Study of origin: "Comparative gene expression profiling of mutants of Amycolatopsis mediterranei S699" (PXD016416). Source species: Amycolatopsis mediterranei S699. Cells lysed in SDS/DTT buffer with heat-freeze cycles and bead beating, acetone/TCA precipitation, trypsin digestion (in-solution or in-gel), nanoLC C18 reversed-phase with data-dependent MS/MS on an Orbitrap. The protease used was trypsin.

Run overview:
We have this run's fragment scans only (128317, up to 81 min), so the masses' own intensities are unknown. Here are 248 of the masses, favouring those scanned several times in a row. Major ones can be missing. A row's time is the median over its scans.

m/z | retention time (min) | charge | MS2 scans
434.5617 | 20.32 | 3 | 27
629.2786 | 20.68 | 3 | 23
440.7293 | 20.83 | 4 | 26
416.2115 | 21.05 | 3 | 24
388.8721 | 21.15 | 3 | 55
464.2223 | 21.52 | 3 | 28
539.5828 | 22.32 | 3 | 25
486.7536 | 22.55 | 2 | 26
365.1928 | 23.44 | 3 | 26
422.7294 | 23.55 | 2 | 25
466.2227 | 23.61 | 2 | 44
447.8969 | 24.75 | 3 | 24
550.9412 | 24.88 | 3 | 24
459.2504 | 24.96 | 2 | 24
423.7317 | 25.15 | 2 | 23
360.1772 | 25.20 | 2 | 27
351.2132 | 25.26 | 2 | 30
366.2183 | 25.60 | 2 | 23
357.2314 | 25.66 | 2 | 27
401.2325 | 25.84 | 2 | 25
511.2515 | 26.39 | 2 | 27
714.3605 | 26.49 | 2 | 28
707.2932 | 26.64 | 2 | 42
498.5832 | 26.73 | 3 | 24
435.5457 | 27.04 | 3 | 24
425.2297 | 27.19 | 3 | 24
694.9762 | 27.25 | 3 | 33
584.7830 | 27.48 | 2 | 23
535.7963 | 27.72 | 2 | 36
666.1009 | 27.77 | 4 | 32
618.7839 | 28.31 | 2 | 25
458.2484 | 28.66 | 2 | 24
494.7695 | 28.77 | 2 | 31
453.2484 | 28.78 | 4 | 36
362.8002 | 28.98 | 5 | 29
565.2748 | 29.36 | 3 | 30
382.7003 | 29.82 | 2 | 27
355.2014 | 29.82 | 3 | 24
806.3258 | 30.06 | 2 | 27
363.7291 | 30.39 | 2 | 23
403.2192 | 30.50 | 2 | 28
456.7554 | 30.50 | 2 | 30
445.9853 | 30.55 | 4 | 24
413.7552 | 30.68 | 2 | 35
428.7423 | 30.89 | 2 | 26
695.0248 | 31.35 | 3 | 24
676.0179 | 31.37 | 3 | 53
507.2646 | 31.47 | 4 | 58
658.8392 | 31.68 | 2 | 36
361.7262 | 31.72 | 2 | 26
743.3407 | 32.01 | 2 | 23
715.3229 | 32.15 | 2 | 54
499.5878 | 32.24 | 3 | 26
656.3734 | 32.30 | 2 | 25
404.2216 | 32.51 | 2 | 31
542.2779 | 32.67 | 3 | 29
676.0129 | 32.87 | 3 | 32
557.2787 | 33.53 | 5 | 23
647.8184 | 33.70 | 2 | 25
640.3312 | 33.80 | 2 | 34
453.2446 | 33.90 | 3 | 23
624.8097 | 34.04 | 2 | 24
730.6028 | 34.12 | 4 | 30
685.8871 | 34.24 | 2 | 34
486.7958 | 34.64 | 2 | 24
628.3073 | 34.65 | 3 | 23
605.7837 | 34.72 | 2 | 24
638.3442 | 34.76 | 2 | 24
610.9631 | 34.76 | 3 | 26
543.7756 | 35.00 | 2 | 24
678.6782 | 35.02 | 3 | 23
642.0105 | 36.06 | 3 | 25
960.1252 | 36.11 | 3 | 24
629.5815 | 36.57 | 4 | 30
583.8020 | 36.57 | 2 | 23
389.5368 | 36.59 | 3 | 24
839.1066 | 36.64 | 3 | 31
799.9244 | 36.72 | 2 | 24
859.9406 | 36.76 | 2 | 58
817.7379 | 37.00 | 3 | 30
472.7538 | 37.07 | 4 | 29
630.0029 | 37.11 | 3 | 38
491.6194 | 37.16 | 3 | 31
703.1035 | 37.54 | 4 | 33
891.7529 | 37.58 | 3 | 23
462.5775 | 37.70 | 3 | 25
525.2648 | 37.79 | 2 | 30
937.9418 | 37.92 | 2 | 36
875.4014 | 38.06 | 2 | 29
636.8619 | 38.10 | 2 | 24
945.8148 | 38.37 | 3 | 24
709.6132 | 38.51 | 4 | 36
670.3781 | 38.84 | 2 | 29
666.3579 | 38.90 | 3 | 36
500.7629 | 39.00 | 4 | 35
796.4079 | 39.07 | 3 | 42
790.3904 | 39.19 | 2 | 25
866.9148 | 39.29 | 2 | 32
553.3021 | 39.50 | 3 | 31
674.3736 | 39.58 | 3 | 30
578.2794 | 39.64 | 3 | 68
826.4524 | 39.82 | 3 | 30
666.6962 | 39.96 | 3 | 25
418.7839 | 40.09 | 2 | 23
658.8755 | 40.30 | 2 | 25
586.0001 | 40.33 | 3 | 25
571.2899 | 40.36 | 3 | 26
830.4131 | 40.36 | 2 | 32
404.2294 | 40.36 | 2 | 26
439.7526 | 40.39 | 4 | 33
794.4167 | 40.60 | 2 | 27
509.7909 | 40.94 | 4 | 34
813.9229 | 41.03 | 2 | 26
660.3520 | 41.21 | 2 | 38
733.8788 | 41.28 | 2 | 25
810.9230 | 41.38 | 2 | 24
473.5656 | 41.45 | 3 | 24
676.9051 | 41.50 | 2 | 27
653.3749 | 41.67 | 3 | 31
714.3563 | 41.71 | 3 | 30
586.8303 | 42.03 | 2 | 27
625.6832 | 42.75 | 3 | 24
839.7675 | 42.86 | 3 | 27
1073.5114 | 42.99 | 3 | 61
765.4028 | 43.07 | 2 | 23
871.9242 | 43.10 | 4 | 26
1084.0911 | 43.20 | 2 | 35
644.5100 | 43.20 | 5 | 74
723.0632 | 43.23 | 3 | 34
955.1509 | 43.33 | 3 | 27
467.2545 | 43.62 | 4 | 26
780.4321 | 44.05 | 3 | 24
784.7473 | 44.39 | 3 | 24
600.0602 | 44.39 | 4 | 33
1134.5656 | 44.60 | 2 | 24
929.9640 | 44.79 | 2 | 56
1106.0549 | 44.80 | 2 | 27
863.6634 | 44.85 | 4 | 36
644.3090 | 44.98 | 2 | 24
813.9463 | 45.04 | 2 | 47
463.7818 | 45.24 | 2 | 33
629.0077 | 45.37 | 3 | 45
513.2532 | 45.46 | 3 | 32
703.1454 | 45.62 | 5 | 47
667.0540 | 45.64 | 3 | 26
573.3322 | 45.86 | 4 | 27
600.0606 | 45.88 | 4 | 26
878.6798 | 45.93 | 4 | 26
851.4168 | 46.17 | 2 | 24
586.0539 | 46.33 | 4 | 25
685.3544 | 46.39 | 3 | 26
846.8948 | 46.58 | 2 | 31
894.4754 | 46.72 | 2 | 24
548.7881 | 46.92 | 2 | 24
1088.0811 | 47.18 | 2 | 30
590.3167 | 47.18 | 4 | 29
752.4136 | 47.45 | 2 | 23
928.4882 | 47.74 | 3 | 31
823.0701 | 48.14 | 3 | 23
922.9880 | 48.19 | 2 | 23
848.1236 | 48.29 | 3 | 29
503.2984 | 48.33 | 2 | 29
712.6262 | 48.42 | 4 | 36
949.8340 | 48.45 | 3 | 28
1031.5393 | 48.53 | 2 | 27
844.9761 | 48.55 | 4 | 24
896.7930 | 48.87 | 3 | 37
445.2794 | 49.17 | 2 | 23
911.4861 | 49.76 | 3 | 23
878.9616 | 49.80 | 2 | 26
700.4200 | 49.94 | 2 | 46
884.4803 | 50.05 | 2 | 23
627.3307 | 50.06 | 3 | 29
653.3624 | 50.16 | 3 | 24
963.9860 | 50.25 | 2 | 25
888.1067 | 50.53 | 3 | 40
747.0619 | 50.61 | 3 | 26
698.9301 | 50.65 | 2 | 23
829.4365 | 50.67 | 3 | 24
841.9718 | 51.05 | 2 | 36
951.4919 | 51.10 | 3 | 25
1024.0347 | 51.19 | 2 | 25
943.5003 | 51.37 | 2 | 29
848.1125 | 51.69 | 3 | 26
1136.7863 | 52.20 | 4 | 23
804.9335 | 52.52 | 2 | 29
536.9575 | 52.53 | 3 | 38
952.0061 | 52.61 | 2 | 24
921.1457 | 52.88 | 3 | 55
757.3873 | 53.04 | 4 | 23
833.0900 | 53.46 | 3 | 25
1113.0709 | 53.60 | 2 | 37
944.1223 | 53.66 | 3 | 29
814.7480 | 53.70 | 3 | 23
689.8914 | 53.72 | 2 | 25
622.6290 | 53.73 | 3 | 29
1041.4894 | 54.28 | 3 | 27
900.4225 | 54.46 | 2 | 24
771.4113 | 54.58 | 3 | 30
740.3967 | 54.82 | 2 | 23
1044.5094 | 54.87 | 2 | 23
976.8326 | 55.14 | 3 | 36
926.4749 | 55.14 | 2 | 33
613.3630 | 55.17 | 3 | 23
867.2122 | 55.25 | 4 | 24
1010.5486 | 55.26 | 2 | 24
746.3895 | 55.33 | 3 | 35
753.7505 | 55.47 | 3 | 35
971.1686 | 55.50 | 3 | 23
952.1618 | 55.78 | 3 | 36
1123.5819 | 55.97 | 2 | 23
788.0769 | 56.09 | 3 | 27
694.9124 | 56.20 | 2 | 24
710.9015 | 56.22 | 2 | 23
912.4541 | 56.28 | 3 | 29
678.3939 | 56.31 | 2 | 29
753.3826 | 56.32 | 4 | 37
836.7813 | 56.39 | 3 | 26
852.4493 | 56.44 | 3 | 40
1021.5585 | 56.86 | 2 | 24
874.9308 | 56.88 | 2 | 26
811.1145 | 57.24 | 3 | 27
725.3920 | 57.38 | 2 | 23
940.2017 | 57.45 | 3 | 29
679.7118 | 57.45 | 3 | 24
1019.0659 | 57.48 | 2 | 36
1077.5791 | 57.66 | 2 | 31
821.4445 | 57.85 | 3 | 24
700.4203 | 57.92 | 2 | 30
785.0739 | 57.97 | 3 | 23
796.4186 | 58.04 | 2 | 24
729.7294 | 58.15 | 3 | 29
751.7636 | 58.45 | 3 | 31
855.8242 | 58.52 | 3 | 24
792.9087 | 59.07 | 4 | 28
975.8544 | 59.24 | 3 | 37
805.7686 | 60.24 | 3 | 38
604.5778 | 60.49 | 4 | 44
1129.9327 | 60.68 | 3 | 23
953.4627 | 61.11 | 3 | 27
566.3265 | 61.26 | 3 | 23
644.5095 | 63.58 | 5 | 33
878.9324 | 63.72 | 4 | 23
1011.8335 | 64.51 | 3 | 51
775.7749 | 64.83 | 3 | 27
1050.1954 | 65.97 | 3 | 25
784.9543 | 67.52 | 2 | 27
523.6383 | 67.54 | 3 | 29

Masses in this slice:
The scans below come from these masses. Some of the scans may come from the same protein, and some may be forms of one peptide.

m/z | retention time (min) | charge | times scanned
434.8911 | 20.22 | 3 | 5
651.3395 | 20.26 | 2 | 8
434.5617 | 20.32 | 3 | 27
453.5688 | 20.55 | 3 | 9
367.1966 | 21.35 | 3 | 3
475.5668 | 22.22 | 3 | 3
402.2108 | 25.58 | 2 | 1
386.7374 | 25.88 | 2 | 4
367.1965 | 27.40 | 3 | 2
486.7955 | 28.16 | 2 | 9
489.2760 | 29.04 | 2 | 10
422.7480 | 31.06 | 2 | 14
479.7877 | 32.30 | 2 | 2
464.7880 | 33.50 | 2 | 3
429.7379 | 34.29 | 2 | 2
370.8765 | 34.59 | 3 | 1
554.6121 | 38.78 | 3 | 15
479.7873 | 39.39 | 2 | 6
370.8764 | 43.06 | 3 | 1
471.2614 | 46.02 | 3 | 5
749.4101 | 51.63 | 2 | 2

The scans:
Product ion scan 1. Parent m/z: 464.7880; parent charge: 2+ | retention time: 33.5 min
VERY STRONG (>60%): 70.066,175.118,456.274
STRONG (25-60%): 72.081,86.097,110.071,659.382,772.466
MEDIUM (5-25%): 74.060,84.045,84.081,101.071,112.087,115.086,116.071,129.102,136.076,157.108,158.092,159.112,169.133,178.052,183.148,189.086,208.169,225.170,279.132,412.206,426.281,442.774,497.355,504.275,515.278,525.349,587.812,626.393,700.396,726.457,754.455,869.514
Identified fragments:
mz,ion
72.081,imm V
74.060,imm T
84.045,imm Q-NH3
86.097,imm L/I
101.071,imm Q
112.087,imm R-NH3
157.108,y1-H2O
158.092,y1-NH3
175.118,y1
426.281,b4
456.274,precursor-NH3^2+
497.355,a5
525.349,b5
626.393,b6
659.382,y6
726.457,a7
754.455,b7
772.466,y7
Peptide call: RIGVVTQR
P(correct): 99%
Runners-up: nothing close
Source protein: TrkA domain-containing protein (RAM_30780, A0A9R0P1Q1)

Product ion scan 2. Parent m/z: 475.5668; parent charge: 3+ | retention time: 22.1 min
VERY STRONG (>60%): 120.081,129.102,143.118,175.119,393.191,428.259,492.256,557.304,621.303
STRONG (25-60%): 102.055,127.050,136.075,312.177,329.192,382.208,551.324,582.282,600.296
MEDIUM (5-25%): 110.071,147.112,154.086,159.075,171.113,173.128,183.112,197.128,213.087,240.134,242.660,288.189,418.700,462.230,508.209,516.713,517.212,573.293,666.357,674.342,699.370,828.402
Identified fragments: nothing assigned
Peptide call: no peptide assigned

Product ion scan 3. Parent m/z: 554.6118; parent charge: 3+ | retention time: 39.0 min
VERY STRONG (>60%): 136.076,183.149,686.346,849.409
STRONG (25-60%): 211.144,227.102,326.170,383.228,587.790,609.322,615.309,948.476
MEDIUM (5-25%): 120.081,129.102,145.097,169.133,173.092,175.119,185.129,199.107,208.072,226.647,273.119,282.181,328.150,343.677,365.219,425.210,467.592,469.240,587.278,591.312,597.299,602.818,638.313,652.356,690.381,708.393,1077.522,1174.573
Identified fragments: nothing assigned
Peptide call: no reliable match

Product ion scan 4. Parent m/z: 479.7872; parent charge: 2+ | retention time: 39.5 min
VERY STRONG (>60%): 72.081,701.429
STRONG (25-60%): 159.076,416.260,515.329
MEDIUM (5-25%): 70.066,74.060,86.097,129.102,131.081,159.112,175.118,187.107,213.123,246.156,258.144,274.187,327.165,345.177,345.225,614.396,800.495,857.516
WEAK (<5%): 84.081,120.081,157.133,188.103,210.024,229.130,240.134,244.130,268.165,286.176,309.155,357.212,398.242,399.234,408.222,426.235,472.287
Identified fragments:
mz,ion
72.081,imm V
74.060,a1
131.081,a2
159.076,b2
159.112,internal-VS-CO
175.118,y1
187.107,internal-VS
229.130,y2-NH3
240.134,b3-H2O
244.130,internal-GVS
246.156,y2
258.144,b3
268.165,internal-VSV-H2O
286.176,internal-VSV
327.165,b4-H2O
345.177,b4
345.225,y3
357.212,internal-SVVA
399.234,y4-NH3
416.260,y4
426.235,b5-H2O
515.329,y5
614.396,y6
701.429,y7
800.495,y8
857.516,y9
Peptide call: TGVSVVAVAR
P(correct): 99%
Runners-up: nothing close
Source protein: TrkA domain-containing protein (RAM_30780, A0A9R0P1Q1)

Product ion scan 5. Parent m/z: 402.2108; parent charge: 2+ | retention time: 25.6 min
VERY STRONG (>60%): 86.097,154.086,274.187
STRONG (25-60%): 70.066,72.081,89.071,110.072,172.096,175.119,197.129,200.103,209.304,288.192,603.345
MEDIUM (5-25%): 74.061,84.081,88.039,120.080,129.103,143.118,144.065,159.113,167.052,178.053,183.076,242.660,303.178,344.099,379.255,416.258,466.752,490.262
Identified fragments: nothing assigned
Peptide call: no confident match

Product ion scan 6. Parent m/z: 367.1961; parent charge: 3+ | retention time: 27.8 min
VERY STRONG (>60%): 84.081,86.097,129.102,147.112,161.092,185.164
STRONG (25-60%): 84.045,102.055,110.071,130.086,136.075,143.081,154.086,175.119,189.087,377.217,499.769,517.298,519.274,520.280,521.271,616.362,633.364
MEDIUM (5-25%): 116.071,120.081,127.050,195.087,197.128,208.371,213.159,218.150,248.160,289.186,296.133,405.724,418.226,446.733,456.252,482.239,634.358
Identified fragments:
mz,ion
84.045,imm E-H2O
84.081,imm K-NH3
102.055,imm E
110.071,imm H
129.102,y1-H2O
130.086,y1-NH3
147.112,y1
161.092,a2
189.087,b2
218.150,y2
289.186,y3
296.133,internal-TGH
377.217,y7^2+
405.724,y8^2+
418.226,y4
456.252,y9^2+
499.769,y10^2+
517.298,y5
616.362,y6
Peptide call: TSTGHVVEAAK
P(correct): 99%
Runners-up: nothing close
Source protein: Nucleotide-diphosphate-sugar epimerase/NmrA family protein (RAM_17520, A0A9R0NWL7)

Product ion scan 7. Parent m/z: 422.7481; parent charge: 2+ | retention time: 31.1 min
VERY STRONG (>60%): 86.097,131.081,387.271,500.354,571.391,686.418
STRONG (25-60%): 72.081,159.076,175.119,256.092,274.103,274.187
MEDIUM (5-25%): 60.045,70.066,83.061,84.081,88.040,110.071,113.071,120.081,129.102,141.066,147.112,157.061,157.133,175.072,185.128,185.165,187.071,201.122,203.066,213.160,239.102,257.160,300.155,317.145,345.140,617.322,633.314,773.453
Identified fragments:
mz,ion
60.045,imm S
72.081,imm V
86.097,imm L/I
88.040,imm D
131.081,a2
141.066,b2-H2O
157.133,internal-AL-CO
159.076,b2
175.072,internal-SD-CO
175.119,y1
185.128,internal-AL
185.165,internal-IV-CO
187.071,internal-DA
203.066,internal-SD
213.160,internal-IV
256.092,b3-H2O
257.160,y2-NH3
274.103,b3
274.187,y2
300.155,internal-DAL
317.145,a4
345.140,b4
387.271,y3
500.354,y4
571.391,y5
686.418,y6
773.453,y7
Peptide call: ASDALIVR
P(correct): 90%
Runners-up: SADALLVR (prob. 5%)
Source protein: Large ribosomal subunit protein uL2 (rplB, A0A9R0NRE5)

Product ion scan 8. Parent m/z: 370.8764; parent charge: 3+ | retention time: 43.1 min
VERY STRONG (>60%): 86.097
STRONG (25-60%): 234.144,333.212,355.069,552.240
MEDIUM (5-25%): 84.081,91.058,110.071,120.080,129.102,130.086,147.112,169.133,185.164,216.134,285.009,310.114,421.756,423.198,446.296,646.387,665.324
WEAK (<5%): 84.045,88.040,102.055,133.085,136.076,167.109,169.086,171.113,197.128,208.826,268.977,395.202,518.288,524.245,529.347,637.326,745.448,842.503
Identified fragments:
mz,ion
84.045,imm E-H2O
84.081,imm K-NH3
86.097,imm L/I
88.040,a1
102.055,imm E
110.071,imm H
129.102,y1-H2O
130.086,y1-NH3
147.112,y1
167.109,y3^2+
216.134,y2-H2O
234.144,y2
310.114,b3
333.212,y3
395.202,a4
423.198,b4
446.296,y4
524.245,a5
552.240,b5
637.326,a6
665.324,b6
Peptide call: DGHIELIVSK
P(correct): 99%
Runners-up: nothing close
Source protein: TrkA domain-containing protein (RAM_30780, A0A9R0P1Q1)

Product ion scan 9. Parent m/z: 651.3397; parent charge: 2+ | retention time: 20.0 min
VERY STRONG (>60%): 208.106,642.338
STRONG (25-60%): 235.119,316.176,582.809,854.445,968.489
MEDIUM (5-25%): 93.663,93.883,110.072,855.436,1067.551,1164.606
Identified fragments:
mz,ion
110.072,imm H
235.119,b2
316.176,b3-H2O
582.809,y11^2+
642.338,precursor-H2O^2+
854.445,y8
968.489,y9
1067.551,y10
1164.606,y11
Peptide call: HPVNPNGKPEGR
P(correct): 90%
Runners-up: nothing close
Source protein: Large ribosomal subunit protein uL2 (rplB, A0A9R0NRE5)

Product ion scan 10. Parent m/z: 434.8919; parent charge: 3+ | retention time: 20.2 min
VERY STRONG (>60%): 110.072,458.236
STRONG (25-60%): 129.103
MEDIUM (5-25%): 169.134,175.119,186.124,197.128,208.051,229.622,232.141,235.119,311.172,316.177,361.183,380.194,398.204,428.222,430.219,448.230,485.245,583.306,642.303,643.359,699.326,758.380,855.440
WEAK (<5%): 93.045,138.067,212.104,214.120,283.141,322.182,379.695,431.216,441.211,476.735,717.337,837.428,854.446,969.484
Against scan 9, this peptide measures about 0.99 Da heavier. Shared peaks include that scan's b2. Shifted by that mass, divided by the ion's charge: scan 9's y8 to 855.440, y9 to 969.484, y11^2+ to 583.306.
Identified fragments:
mz,ion
110.072,imm H
169.134,internal-PV-CO
175.119,y1
186.124,internal-GK
197.128,internal-PV
212.104,internal-NP
214.120,internal-VN
229.622,y4^2+
232.141,y2
235.119,b2
311.172,internal-PVN
316.177,b3-H2O
322.182,y6^2+
361.183,y3
379.695,y7^2+
398.204,internal-PN[Deamidated]GK
428.222,y8^2+
430.219,b4-H2O
441.211,y4-NH3
448.230,b4
458.236,y4
476.735,y9-NH3^2+
485.245,y9^2+
583.306,y11^2+
642.303,b6-H2O
643.359,y6
699.326,b7-H2O
717.337,b7
758.380,y7
837.428,y8-H2O
855.440,y8
969.484,y9
Peptide call: HPVNPN[Deamidated]GKPEGR
P(correct): 99%
Runners-up: nothing close
Source protein: Large ribosomal subunit protein uL2 (rplB, A0A9R0NRE5)

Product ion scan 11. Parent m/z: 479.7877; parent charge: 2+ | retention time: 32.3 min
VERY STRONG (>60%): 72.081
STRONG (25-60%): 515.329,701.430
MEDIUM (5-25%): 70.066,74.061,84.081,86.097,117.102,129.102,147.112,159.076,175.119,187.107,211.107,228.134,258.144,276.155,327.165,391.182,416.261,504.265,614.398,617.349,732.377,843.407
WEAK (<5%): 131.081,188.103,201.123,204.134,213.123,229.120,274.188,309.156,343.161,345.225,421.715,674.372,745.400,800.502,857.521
Same precursor as scan 4, but 7 min earlier. Recurring here: scan 4's y1, y3, y4, y5, y6, y7, y8 and y9.
Identified fragments:
mz,ion
72.081,imm V
74.061,a1
131.081,a2
159.076,b2
175.119,y1
187.107,internal-VS
258.144,b3
327.165,b4-H2O
345.225,y3
416.261,y4
515.329,y5
614.398,y6
701.430,y7
800.502,y8
857.521,y9
Peptide call: TGVSVVAVAR
P(correct): 99%
Runners-up: nothing close
Source protein: TrkA domain-containing protein (RAM_30780, A0A9R0P1Q1)

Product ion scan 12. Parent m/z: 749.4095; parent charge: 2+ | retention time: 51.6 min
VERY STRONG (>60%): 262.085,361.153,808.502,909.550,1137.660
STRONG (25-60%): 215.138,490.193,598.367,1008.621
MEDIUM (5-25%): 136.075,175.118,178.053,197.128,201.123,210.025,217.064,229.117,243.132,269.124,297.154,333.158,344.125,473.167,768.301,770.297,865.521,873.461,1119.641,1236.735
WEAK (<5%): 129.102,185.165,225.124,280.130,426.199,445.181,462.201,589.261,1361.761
Identified fragments:
mz,ion
175.118,y1
201.123,internal-VT
229.117,internal-VE
262.085,b2
297.154,b3-CH4SO
333.158,a3
344.125,b3-NH3
361.153,b3
426.199,b4-CH4SO
462.201,a4
473.167,b4-NH3
490.193,b4
589.261,b5
598.367,y6
808.502,y8
909.550,y9
1008.621,y10
1119.641,y11-H2O
1137.660,y11
1236.735,y12
Peptide call: M[Oxidation]NVEVTPLPGIGVR
P(correct): 99%
Runners-up: nothing close
Source protein: TrkA domain-containing protein (RAM_30780, A0A9R0P1Q1)

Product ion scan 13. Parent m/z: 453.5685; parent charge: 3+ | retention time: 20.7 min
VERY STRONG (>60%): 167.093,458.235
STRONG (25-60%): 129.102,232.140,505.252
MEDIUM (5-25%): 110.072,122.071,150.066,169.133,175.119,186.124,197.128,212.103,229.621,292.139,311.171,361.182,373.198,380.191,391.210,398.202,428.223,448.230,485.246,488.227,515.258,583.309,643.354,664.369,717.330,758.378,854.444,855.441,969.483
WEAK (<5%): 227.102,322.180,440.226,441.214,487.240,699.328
Identified fragments:
mz,ion
110.072,imm H
167.093,a1
169.133,internal-PV-CO
175.119,y1
186.124,internal-GK
197.128,internal-PV
212.103,internal-NP
227.102,internal-PE
229.621,y4^2+
232.140,y2
292.139,b2
311.171,internal-PVN
322.180,y6^2+
361.182,y3
373.198,b3-H2O
391.210,b3
440.226,y4-H2O
441.214,y4-NH3
458.235,y4
487.240,b4-H2O
488.227,b4-NH3
505.252,b4
643.354,y6
699.328,b6-NH3
854.444,y8
Peptide call: H[Carbamidomethyl]PVNPNGKPEGR
P(correct): 45%
Runners-up: [Carbamidomethyl]-HPVNPNGKPEGR (prob. 25%)
Source protein: Large ribosomal subunit protein uL2 (rplB, A0A9R0NRE5), if the peptide is right

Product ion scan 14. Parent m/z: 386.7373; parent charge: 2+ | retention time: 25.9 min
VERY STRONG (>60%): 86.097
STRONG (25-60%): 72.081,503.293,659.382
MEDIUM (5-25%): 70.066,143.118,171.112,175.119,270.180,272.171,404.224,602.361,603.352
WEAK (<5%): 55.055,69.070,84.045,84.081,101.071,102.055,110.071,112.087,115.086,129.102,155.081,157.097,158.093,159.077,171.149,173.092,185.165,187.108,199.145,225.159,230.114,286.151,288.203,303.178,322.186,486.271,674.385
Relative to scan 1, the neutral mass is about 156.10 Da lighter. Shared peaks include that scan's y1 and y6. Shifted by that mass: that scan's b4 to 270.180 (b3 here).
Identified fragments:
mz,ion
72.081,imm V
84.045,imm Q-NH3
86.097,imm L/I
101.071,imm Q
112.087,imm R-NH3
129.102,internal-GV-CO
143.118,a2
157.097,internal-GV
158.093,y1-NH3
171.112,b2
171.149,internal-VV-CO
175.119,y1
199.145,internal-VV
230.114,internal-TQ
270.180,b3
286.151,y2-NH3
303.178,y2
404.224,y3
486.271,y4-NH3
503.293,y4
602.361,y5
659.382,y6
Peptide call: IGVVTQR
P(correct): 99%
Runners-up: nothing close
Source protein: TrkA domain-containing protein (RAM_30780, A0A9R0P1Q1)

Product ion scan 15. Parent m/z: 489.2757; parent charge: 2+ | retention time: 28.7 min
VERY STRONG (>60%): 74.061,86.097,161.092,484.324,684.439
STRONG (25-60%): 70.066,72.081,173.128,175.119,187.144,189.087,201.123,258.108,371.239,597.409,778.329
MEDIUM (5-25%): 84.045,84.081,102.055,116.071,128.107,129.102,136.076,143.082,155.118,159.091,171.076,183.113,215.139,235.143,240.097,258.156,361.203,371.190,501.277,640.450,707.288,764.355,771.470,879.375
Identified fragments: nothing assigned
Peptide call: not identified

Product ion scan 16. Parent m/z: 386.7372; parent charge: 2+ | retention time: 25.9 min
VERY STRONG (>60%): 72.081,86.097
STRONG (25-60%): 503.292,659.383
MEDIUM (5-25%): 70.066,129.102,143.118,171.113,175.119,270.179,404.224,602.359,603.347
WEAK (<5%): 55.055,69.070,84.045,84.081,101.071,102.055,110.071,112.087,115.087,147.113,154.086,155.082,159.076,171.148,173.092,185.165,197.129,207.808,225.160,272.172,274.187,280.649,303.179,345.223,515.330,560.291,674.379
The same precursor as scan 14 and at about the same time. The peaks in common include that scan's b2, b3, y1, y2, y3, y4, y5 and y6.
Identified fragments:
mz,ion
72.081,imm V
84.045,imm Q-NH3
86.097,imm L/I
101.071,imm Q
112.087,imm R-NH3
143.118,a2
171.113,b2
175.119,y1
270.179,b3
303.179,y2
404.224,y3
503.292,y4
602.359,y5
659.383,y6
Peptide call: IGVVTQR
P(correct): 99%
Runners-up: nothing close
Source protein: TrkA domain-containing protein (RAM_30780, A0A9R0P1Q1)

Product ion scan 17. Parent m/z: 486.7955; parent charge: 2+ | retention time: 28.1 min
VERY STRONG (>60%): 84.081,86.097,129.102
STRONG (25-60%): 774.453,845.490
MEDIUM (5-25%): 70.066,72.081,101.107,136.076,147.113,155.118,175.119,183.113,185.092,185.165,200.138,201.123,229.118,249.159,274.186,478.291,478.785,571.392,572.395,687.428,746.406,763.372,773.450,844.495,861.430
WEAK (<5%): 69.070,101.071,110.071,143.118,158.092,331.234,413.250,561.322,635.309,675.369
Compared with scan 7, the neutral mass is about 128.09 Da heavier. Recurring here: scan 7's y1, y2, y5 and y7.
Identified fragments:
mz,ion
72.081,imm V
84.081,imm K-NH3
86.097,imm L/I
101.107,a1
158.092,y1-NH3
175.119,y1
183.113,b2-NH3
200.138,b2
274.186,y2
571.392,y5
773.450,y7
844.495,y8
Peptide call: KASDALIVR
P(correct): 99%
Runners-up: nothing close
Source protein: Large ribosomal subunit protein uL2 (rplB, A0A9R0NRE5)
Probable second peptide in the scan: IDANTEALK (2+, m/z 487.76): y1 147.113, b2 229.118, y3 331.234, y5 561.322, y6 675.369, y7 746.406, y8 861.430

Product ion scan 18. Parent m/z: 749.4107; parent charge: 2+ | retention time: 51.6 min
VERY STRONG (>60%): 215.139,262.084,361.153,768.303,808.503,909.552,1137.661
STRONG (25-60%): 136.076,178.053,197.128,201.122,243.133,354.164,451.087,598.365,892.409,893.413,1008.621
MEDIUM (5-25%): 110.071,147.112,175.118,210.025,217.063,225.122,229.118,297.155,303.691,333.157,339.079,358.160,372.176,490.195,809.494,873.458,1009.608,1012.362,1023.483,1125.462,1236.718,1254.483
Same precursor as scan 12 and at about the same time. Shared peaks include scan 12's b4, y1, y6, y8, y9, y10, y11 and y12.
Identified fragments:
mz,ion
175.118,y1
201.122,internal-VT
229.118,internal-VE
262.084,b2
297.155,b3-CH4SO
333.157,a3
361.153,b3
490.195,b4
598.365,y6
808.503,y8
909.552,y9
1008.621,y10
1137.661,y11
1236.718,y12
Peptide call: M[Oxidation]NVEVTPLPGIGVR
P(correct): 99%
Runners-up: nothing close
Source protein: TrkA domain-containing protein (RAM_30780, A0A9R0P1Q1)

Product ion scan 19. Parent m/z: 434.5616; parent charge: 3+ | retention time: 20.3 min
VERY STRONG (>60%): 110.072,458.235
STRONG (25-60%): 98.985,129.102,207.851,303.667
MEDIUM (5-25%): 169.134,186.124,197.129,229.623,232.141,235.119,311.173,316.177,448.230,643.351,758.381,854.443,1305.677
Compared with scan 10, this peptide measures about 0.99 Da lighter. Shared peaks include that scan's b2, b4, y2, y4, y4^2+ and y6. Moved by the same mass: that scan's y8 to 854.443.
Identified fragments:
mz,ion
110.072,imm H
169.134,internal-PV-CO
186.124,internal-GK
197.129,internal-PV
229.623,y4^2+
232.141,y2
235.119,b2
311.173,internal-PVN
316.177,b3-H2O
448.230,b4
458.235,y4
643.351,y6
854.443,y8
Peptide call: HPVNPNGKPEGR
P(correct): 90%
Runners-up: nothing close
Source protein: Large ribosomal subunit protein uL2 (rplB, A0A9R0NRE5)

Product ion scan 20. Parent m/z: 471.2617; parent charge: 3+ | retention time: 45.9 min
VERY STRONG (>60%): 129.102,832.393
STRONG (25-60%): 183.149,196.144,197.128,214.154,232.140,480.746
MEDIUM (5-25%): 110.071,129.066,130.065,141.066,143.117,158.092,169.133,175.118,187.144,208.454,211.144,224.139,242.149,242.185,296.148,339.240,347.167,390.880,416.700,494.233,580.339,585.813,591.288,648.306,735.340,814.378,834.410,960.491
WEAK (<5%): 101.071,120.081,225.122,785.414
Identified fragments:
mz,ion
101.071,a1
120.081,imm F
158.092,y1-NH3
175.118,y1
183.149,internal-LP-CO
211.144,internal-LP
214.154,a2
224.139,b2-H2O
225.122,b2-NH3
232.140,y2
242.149,b2
242.185,internal-IK
296.148,y5^2+
339.240,internal-PIK
347.167,y3
390.880,y11^3+
416.700,y8^2+
480.746,y9^2+
494.233,y4
580.339,internal-PIKPSG
585.813,y11^2+
591.288,y5
648.306,y6
735.340,y7
814.378,y8-H2O
832.393,y8
960.491,y9
Peptide call: QLPIKPSGPFDGR
P(correct): 99%
Runners-up: nothing close
Source protein: TrkA domain-containing protein (RAM_30780, A0A9R0P1Q1)

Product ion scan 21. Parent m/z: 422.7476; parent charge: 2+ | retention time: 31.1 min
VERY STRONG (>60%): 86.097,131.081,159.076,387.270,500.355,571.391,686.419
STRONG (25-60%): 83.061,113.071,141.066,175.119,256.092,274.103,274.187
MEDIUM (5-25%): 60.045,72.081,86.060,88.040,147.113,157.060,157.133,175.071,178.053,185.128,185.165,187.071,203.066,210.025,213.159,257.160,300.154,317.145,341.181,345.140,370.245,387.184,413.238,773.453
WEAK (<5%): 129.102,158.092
Same precursor as scan 7 and at about the same time. The peaks in common include scan 7's b4, y1, y2, y3, y4, y5, y6 and y7.
Identified fragments:
mz,ion
60.045,imm S
72.081,imm V
86.097,imm L/I
88.040,imm D
131.081,a2
141.066,b2-H2O
157.133,internal-AL-CO
158.092,y1-NH3
159.076,b2
175.071,internal-SD-CO
175.119,y1
185.128,internal-AL
185.165,internal-IV-CO
187.071,internal-DA
203.066,internal-SD
213.159,internal-IV
256.092,b3-H2O
257.160,y2-NH3
274.103,b3
274.187,y2
300.154,internal-DAL
317.145,a4
345.140,b4
370.245,y3-NH3
387.184,internal-SDAL
387.270,y3
413.238,internal-DALI
500.355,y4
571.391,y5
686.419,y6
773.453,y7
Peptide call: ASDALIVR
P(correct): 95%
Runners-up: nothing close
Source protein: Large ribosomal subunit protein uL2 (rplB, A0A9R0NRE5)

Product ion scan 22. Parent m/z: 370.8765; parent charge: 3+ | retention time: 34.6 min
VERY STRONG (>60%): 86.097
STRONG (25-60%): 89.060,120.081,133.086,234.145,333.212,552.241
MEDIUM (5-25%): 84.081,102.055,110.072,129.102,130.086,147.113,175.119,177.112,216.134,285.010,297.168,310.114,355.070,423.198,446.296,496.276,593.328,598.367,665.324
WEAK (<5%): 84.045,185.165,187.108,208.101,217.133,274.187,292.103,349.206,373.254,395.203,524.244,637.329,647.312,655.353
The same precursor as scan 8, but 8 min earlier. Recurring here: scan 8's b3, b4, b5, b6, y1, y2, y3 and y4.
Identified fragments:
mz,ion
84.045,imm E-H2O
84.081,imm K-NH3
86.097,imm L/I
102.055,imm E
110.072,imm H
129.102,y1-H2O
130.086,y1-NH3
147.113,y1
187.108,internal-VS
216.134,y2-H2O
234.145,y2
292.103,b3-H2O
310.114,b3
333.212,y3
395.203,a4
423.198,b4
446.296,y4
524.244,a5
552.241,b5
637.329,a6
647.312,b6-H2O
665.324,b6
Peptide call: DGHIELIVSK
P(correct): 99%
Runners-up: nothing close
Source protein: TrkA domain-containing protein (RAM_30780, A0A9R0P1Q1)

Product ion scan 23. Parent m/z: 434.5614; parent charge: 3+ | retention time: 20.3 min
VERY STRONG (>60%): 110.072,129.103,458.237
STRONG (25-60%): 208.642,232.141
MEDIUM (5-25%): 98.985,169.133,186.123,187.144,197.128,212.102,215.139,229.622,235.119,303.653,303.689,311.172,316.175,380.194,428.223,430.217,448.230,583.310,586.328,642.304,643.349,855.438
The same precursor as scan 19 and at about the same time. Recurring here: that scan's b2, b4, y2, y4, y4^2+ and y6.
Identified fragments:
mz,ion
110.072,imm H
169.133,internal-PV-CO
186.123,internal-GK
197.128,internal-PV
212.102,internal-NP
229.622,y4^2+
232.141,y2
235.119,b2
311.172,internal-PVN
316.175,b3-H2O
430.217,b4-H2O
448.230,b4
458.237,y4
586.328,y5
642.304,b6-NH3
643.349,y6
Peptide call: HPVNPNGKPEGR
P(correct): 99%
Runners-up: nothing close
Source protein: Large ribosomal subunit protein uL2 (rplB, A0A9R0NRE5)

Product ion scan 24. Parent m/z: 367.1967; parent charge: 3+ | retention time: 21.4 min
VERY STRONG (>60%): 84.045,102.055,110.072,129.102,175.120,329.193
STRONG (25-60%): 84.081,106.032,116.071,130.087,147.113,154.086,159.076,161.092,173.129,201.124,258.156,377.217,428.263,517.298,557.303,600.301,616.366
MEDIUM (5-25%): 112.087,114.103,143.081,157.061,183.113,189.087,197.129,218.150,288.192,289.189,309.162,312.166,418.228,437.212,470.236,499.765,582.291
The same precursor as scan 6, but 6 min earlier. Shared peaks include that scan's y1, y2, y3, y4, y5, y6, y7^2+ and y10^2+.
Identified fragments:
mz,ion
84.045,imm E-H2O
84.081,imm K-NH3
102.055,imm E
110.072,imm H
129.102,y1-H2O
130.087,y1-NH3
147.113,y1
161.092,a2
189.087,b2
201.124,y2-NH3
218.150,y2
289.189,y3
377.217,y7^2+
418.228,y4
499.765,y10^2+
517.298,y5
616.366,y6
Peptide call: TSTGHVVEAAK
P(correct): 99%
Runners-up: nothing close
Source protein: Nucleotide-diphosphate-sugar epimerase/NmrA family protein (RAM_17520, A0A9R0NWL7)

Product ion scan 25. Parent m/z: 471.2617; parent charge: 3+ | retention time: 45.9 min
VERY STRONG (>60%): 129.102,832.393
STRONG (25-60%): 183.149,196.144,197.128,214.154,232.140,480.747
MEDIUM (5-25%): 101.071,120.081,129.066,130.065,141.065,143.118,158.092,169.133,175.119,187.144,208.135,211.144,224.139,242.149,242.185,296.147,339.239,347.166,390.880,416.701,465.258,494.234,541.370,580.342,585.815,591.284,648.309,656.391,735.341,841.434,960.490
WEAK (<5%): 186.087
Same precursor as scan 20 and at about the same time. Recurring here: scan 20's y6, y7, y8, y8^2+, y9, y9^2+, y11^2+ and y11^3+.
Identified fragments:
mz,ion
101.071,a1
120.081,imm F
158.092,y1-NH3
175.119,y1
183.149,internal-LP-CO
211.144,internal-LP
214.154,a2
224.139,b2-H2O
232.140,y2
242.149,b2
242.185,internal-IK
296.147,y5^2+
339.239,internal-PIK
347.166,y3
390.880,y11^3+
416.701,y8^2+
465.258,precursor-H2O^3+
480.747,y9^2+
494.234,y4
580.342,internal-PIKPSG
585.815,y11^2+
591.284,y5
648.309,y6
735.341,y7
832.393,y8
960.490,y9
Peptide call: QLPIKPSGPFDGR
P(correct): 99%
Runners-up: nothing close
Source protein: TrkA domain-containing protein (RAM_30780, A0A9R0P1Q1)

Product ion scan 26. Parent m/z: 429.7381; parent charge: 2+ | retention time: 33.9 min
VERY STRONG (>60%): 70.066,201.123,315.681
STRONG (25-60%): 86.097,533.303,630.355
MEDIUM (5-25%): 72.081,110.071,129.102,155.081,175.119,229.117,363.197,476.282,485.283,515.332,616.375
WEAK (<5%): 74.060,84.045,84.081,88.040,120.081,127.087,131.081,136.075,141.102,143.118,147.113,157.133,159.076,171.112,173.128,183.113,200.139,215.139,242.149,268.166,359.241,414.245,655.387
Identified fragments:
mz,ion
70.066,imm P
74.060,imm T
86.097,imm L/I
88.040,a1
127.087,internal-PG-CO
143.118,internal-GI-CO
155.081,internal-PG
171.112,internal-GI
175.119,y1
201.123,a2
229.117,b2
268.166,internal-LPG
315.681,y6^2+
363.197,y3
476.282,y4
533.303,y5
630.355,y6
Peptide call: DLPGISTR
P(correct): 99%
Runners-up: nothing close
Source protein: TrkA domain-containing protein (RAM_30780, A0A9R0P1Q1)
Probable second peptide in the scan: AGLTGVIAR (2+, m/z 429.26): b3 242.149, y3 359.241, y5 515.332, y6 616.375

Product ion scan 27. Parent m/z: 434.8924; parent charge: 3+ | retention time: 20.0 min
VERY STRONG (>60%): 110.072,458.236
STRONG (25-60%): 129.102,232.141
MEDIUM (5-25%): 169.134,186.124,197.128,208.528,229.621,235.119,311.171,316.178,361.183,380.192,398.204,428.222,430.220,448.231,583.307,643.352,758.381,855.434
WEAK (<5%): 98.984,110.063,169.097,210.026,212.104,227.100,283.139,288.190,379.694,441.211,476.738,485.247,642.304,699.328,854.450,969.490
The same precursor as scan 10 and at about the same time. The peaks in common include that scan's y6, y7, y7^2+, y8, y8^2+, y9, y9^2+ and y11^2+.
Identified fragments:
mz,ion
110.072,imm H
169.134,internal-PV-CO
186.124,internal-GK
197.128,internal-PV
212.104,internal-NP
229.621,y4^2+
232.141,y2
235.119,b2
311.171,internal-PVN
316.178,b3-H2O
361.183,y3
379.694,y7^2+
398.204,internal-PN[Deamidated]GK
428.222,y8^2+
430.220,b4-H2O
441.211,y4-NH3
448.231,b4
458.236,y4
485.247,y9^2+
583.307,y11^2+
642.304,b6-H2O
643.352,y6
699.328,b7-H2O
758.381,y7
855.434,y8
969.490,y9
Peptide call: HPVNPN[Deamidated]GKPEGR
P(correct): 99%
Runners-up: nothing close
Source protein: Large ribosomal subunit protein uL2 (rplB, A0A9R0NRE5)

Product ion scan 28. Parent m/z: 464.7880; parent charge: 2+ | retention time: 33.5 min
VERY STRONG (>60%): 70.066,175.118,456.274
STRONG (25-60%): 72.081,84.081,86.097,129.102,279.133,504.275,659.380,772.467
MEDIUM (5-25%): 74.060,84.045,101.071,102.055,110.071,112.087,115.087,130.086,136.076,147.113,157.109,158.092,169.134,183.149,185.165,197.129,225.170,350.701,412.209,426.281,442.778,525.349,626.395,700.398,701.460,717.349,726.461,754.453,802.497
The same precursor as scan 1 and at about the same time. The peaks in common include that scan's b4, b5, b6, b7, y1, y6 and y7.
Identified fragments:
mz,ion
72.081,imm V
74.060,imm T
84.045,imm Q-NH3
86.097,imm L/I
101.071,imm Q
112.087,imm R-NH3
157.109,y1-H2O
158.092,y1-NH3
175.118,y1
426.281,b4
456.274,precursor-NH3^2+
525.349,b5
626.395,b6
659.380,y6
726.461,a7
754.453,b7
772.467,y7
Peptide call: RIGVVTQR
P(correct): 99%
Runners-up: nothing close
Source protein: TrkA domain-containing protein (RAM_30780, A0A9R0P1Q1)

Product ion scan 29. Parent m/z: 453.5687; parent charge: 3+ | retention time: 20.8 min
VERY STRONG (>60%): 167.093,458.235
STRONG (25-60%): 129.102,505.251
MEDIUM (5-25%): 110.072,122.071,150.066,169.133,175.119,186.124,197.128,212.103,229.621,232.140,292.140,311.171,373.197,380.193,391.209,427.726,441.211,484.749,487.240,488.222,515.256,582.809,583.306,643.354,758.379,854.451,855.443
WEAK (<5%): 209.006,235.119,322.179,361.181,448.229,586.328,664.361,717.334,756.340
Relative to scan 9, the neutral mass is about 57.02 Da heavier. Recurring here: scan 9's y8 and y11^2+. Shifted by that mass: scan 9's b2 to 292.140.
Identified fragments:
mz,ion
110.072,imm H
167.093,a1
169.133,internal-PV-CO
175.119,y1
186.124,internal-GK
197.128,internal-PV
212.103,internal-NP
229.621,y4^2+
232.140,y2
292.140,b2
311.171,internal-PVN
322.179,y6^2+
361.181,y3
373.197,b3-H2O
391.209,b3
427.726,y8^2+
441.211,y4-NH3
458.235,y4
484.749,y9^2+
487.240,b4-H2O
488.222,b4-NH3
505.251,b4
582.809,y11^2+
583.306,y11^2+ isotope
586.328,y5
643.354,y6
756.340,b7-NH3
854.451,y8
Peptide call: H[Carbamidomethyl]PVNPNGKPEGR
P(correct): 65%
Runners-up: [Carbamidomethyl]-HPVNPNGKPEGR (prob. 20%)
Source protein: Large ribosomal subunit protein uL2 (rplB, A0A9R0NRE5)

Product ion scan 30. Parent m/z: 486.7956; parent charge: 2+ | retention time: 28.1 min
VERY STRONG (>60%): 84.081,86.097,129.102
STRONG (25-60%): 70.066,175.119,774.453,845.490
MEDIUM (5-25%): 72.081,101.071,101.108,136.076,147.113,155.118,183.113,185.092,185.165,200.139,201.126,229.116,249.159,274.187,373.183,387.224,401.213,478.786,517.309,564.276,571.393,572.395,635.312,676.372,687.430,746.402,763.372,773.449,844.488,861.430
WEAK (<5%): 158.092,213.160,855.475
The same precursor as scan 17 and at about the same time. Shared peaks include scan 17's b2, y1, y2, y5, y7 and y8.
Identified fragments:
mz,ion
72.081,imm V
84.081,imm K-NH3
86.097,imm L/I
101.108,a1
158.092,y1-NH3
175.119,y1
183.113,b2-NH3
200.139,b2
274.187,y2
571.393,y5
773.449,y7
844.488,y8
Peptide call: KASDALIVR
P(correct): 99%
Runners-up: nothing close
Source protein: Large ribosomal subunit protein uL2 (rplB, A0A9R0NRE5)

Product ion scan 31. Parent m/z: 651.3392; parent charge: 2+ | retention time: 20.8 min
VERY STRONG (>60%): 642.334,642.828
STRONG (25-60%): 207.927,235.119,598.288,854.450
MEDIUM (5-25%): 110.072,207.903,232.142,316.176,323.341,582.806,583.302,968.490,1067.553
Same neutral mass as scan 19, at another charge and at about the same time. The peaks in common include that scan's b2, y2 and y8.
Identified fragments:
mz,ion
110.072,imm H
232.142,y2
235.119,b2
316.176,b3-H2O
582.806,y11^2+
642.334,precursor-H2O^2+
642.828,precursor-NH3^2+
854.450,y8
968.490,y9
1067.553,y10
Peptide call: HPVNPNGKPEGR
P(correct): 90%
Runners-up: nothing close
Source protein: Large ribosomal subunit protein uL2 (rplB, A0A9R0NRE5)

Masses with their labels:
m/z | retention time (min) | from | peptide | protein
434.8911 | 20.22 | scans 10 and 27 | HPVNPN[Deamidated]GKPEGR | rplB
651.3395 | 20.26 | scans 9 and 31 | HPVNPNGKPEGR | rplB
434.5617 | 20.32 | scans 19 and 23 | HPVNPNGKPEGR | rplB
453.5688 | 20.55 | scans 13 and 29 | H[Carbamidomethyl]PVNPNGKPEGR (site uncertain) | rplB
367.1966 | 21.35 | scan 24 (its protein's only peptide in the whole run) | TSTGHVVEAAK | Nucleotide-diphosphate-sugar epimerase/NmrA family protein (A0A9R0NWL7) (rests on one peptide)
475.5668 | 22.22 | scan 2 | unassigned | -
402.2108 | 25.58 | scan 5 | unassigned | -
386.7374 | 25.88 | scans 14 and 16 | IGVVTQR | TrkA domain-containing protein (A0A9R0P1Q1)
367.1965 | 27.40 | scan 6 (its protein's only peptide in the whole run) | TSTGHVVEAAK | Nucleotide-diphosphate-sugar epimerase/NmrA family protein (A0A9R0NWL7) (rests on one peptide)
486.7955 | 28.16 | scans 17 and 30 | KASDALIVR | rplB
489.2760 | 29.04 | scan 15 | unassigned | -
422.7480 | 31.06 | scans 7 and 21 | ASDALIVR | rplB
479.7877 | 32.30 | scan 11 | TGVSVVAVAR | TrkA domain-containing protein (A0A9R0P1Q1)
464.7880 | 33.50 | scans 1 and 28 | RIGVVTQR | TrkA domain-containing protein (A0A9R0P1Q1)
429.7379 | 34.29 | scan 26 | DLPGISTR | TrkA domain-containing protein (A0A9R0P1Q1)
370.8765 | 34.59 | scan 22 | DGHIELIVSK | TrkA domain-containing protein (A0A9R0P1Q1)
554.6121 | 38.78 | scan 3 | unassigned | -
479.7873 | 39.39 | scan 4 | TGVSVVAVAR | TrkA domain-containing protein (A0A9R0P1Q1)
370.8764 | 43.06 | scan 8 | DGHIELIVSK | TrkA domain-containing protein (A0A9R0P1Q1)
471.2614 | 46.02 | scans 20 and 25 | QLPIKPSGPFDGR | TrkA domain-containing protein (A0A9R0P1Q1)
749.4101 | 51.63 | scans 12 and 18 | M[Oxidation]NVEVTPLPGIGVR | TrkA domain-containing protein (A0A9R0P1Q1)

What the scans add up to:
- Scans 1, 4, 8, 11, 12, 14, 16, 18, 20, 22, 25, 26 and 28: 7 peptides of TrkA domain-containing protein (RAM_30780, A0A9R0P1Q1). These scans cover residues 1-14, 24-41, 81-101 and 112-121 of its 160 residues.
- Scans 7, 9, 10, 17, 19, 21, 23, 27, 29, 30 and 31: 3 peptides of Large ribosomal subunit protein uL2 (rplB, A0A9R0NRE5). These scans cover residues 245-256 and 261-269 of its 278 residues. Scan 13 may belong here too.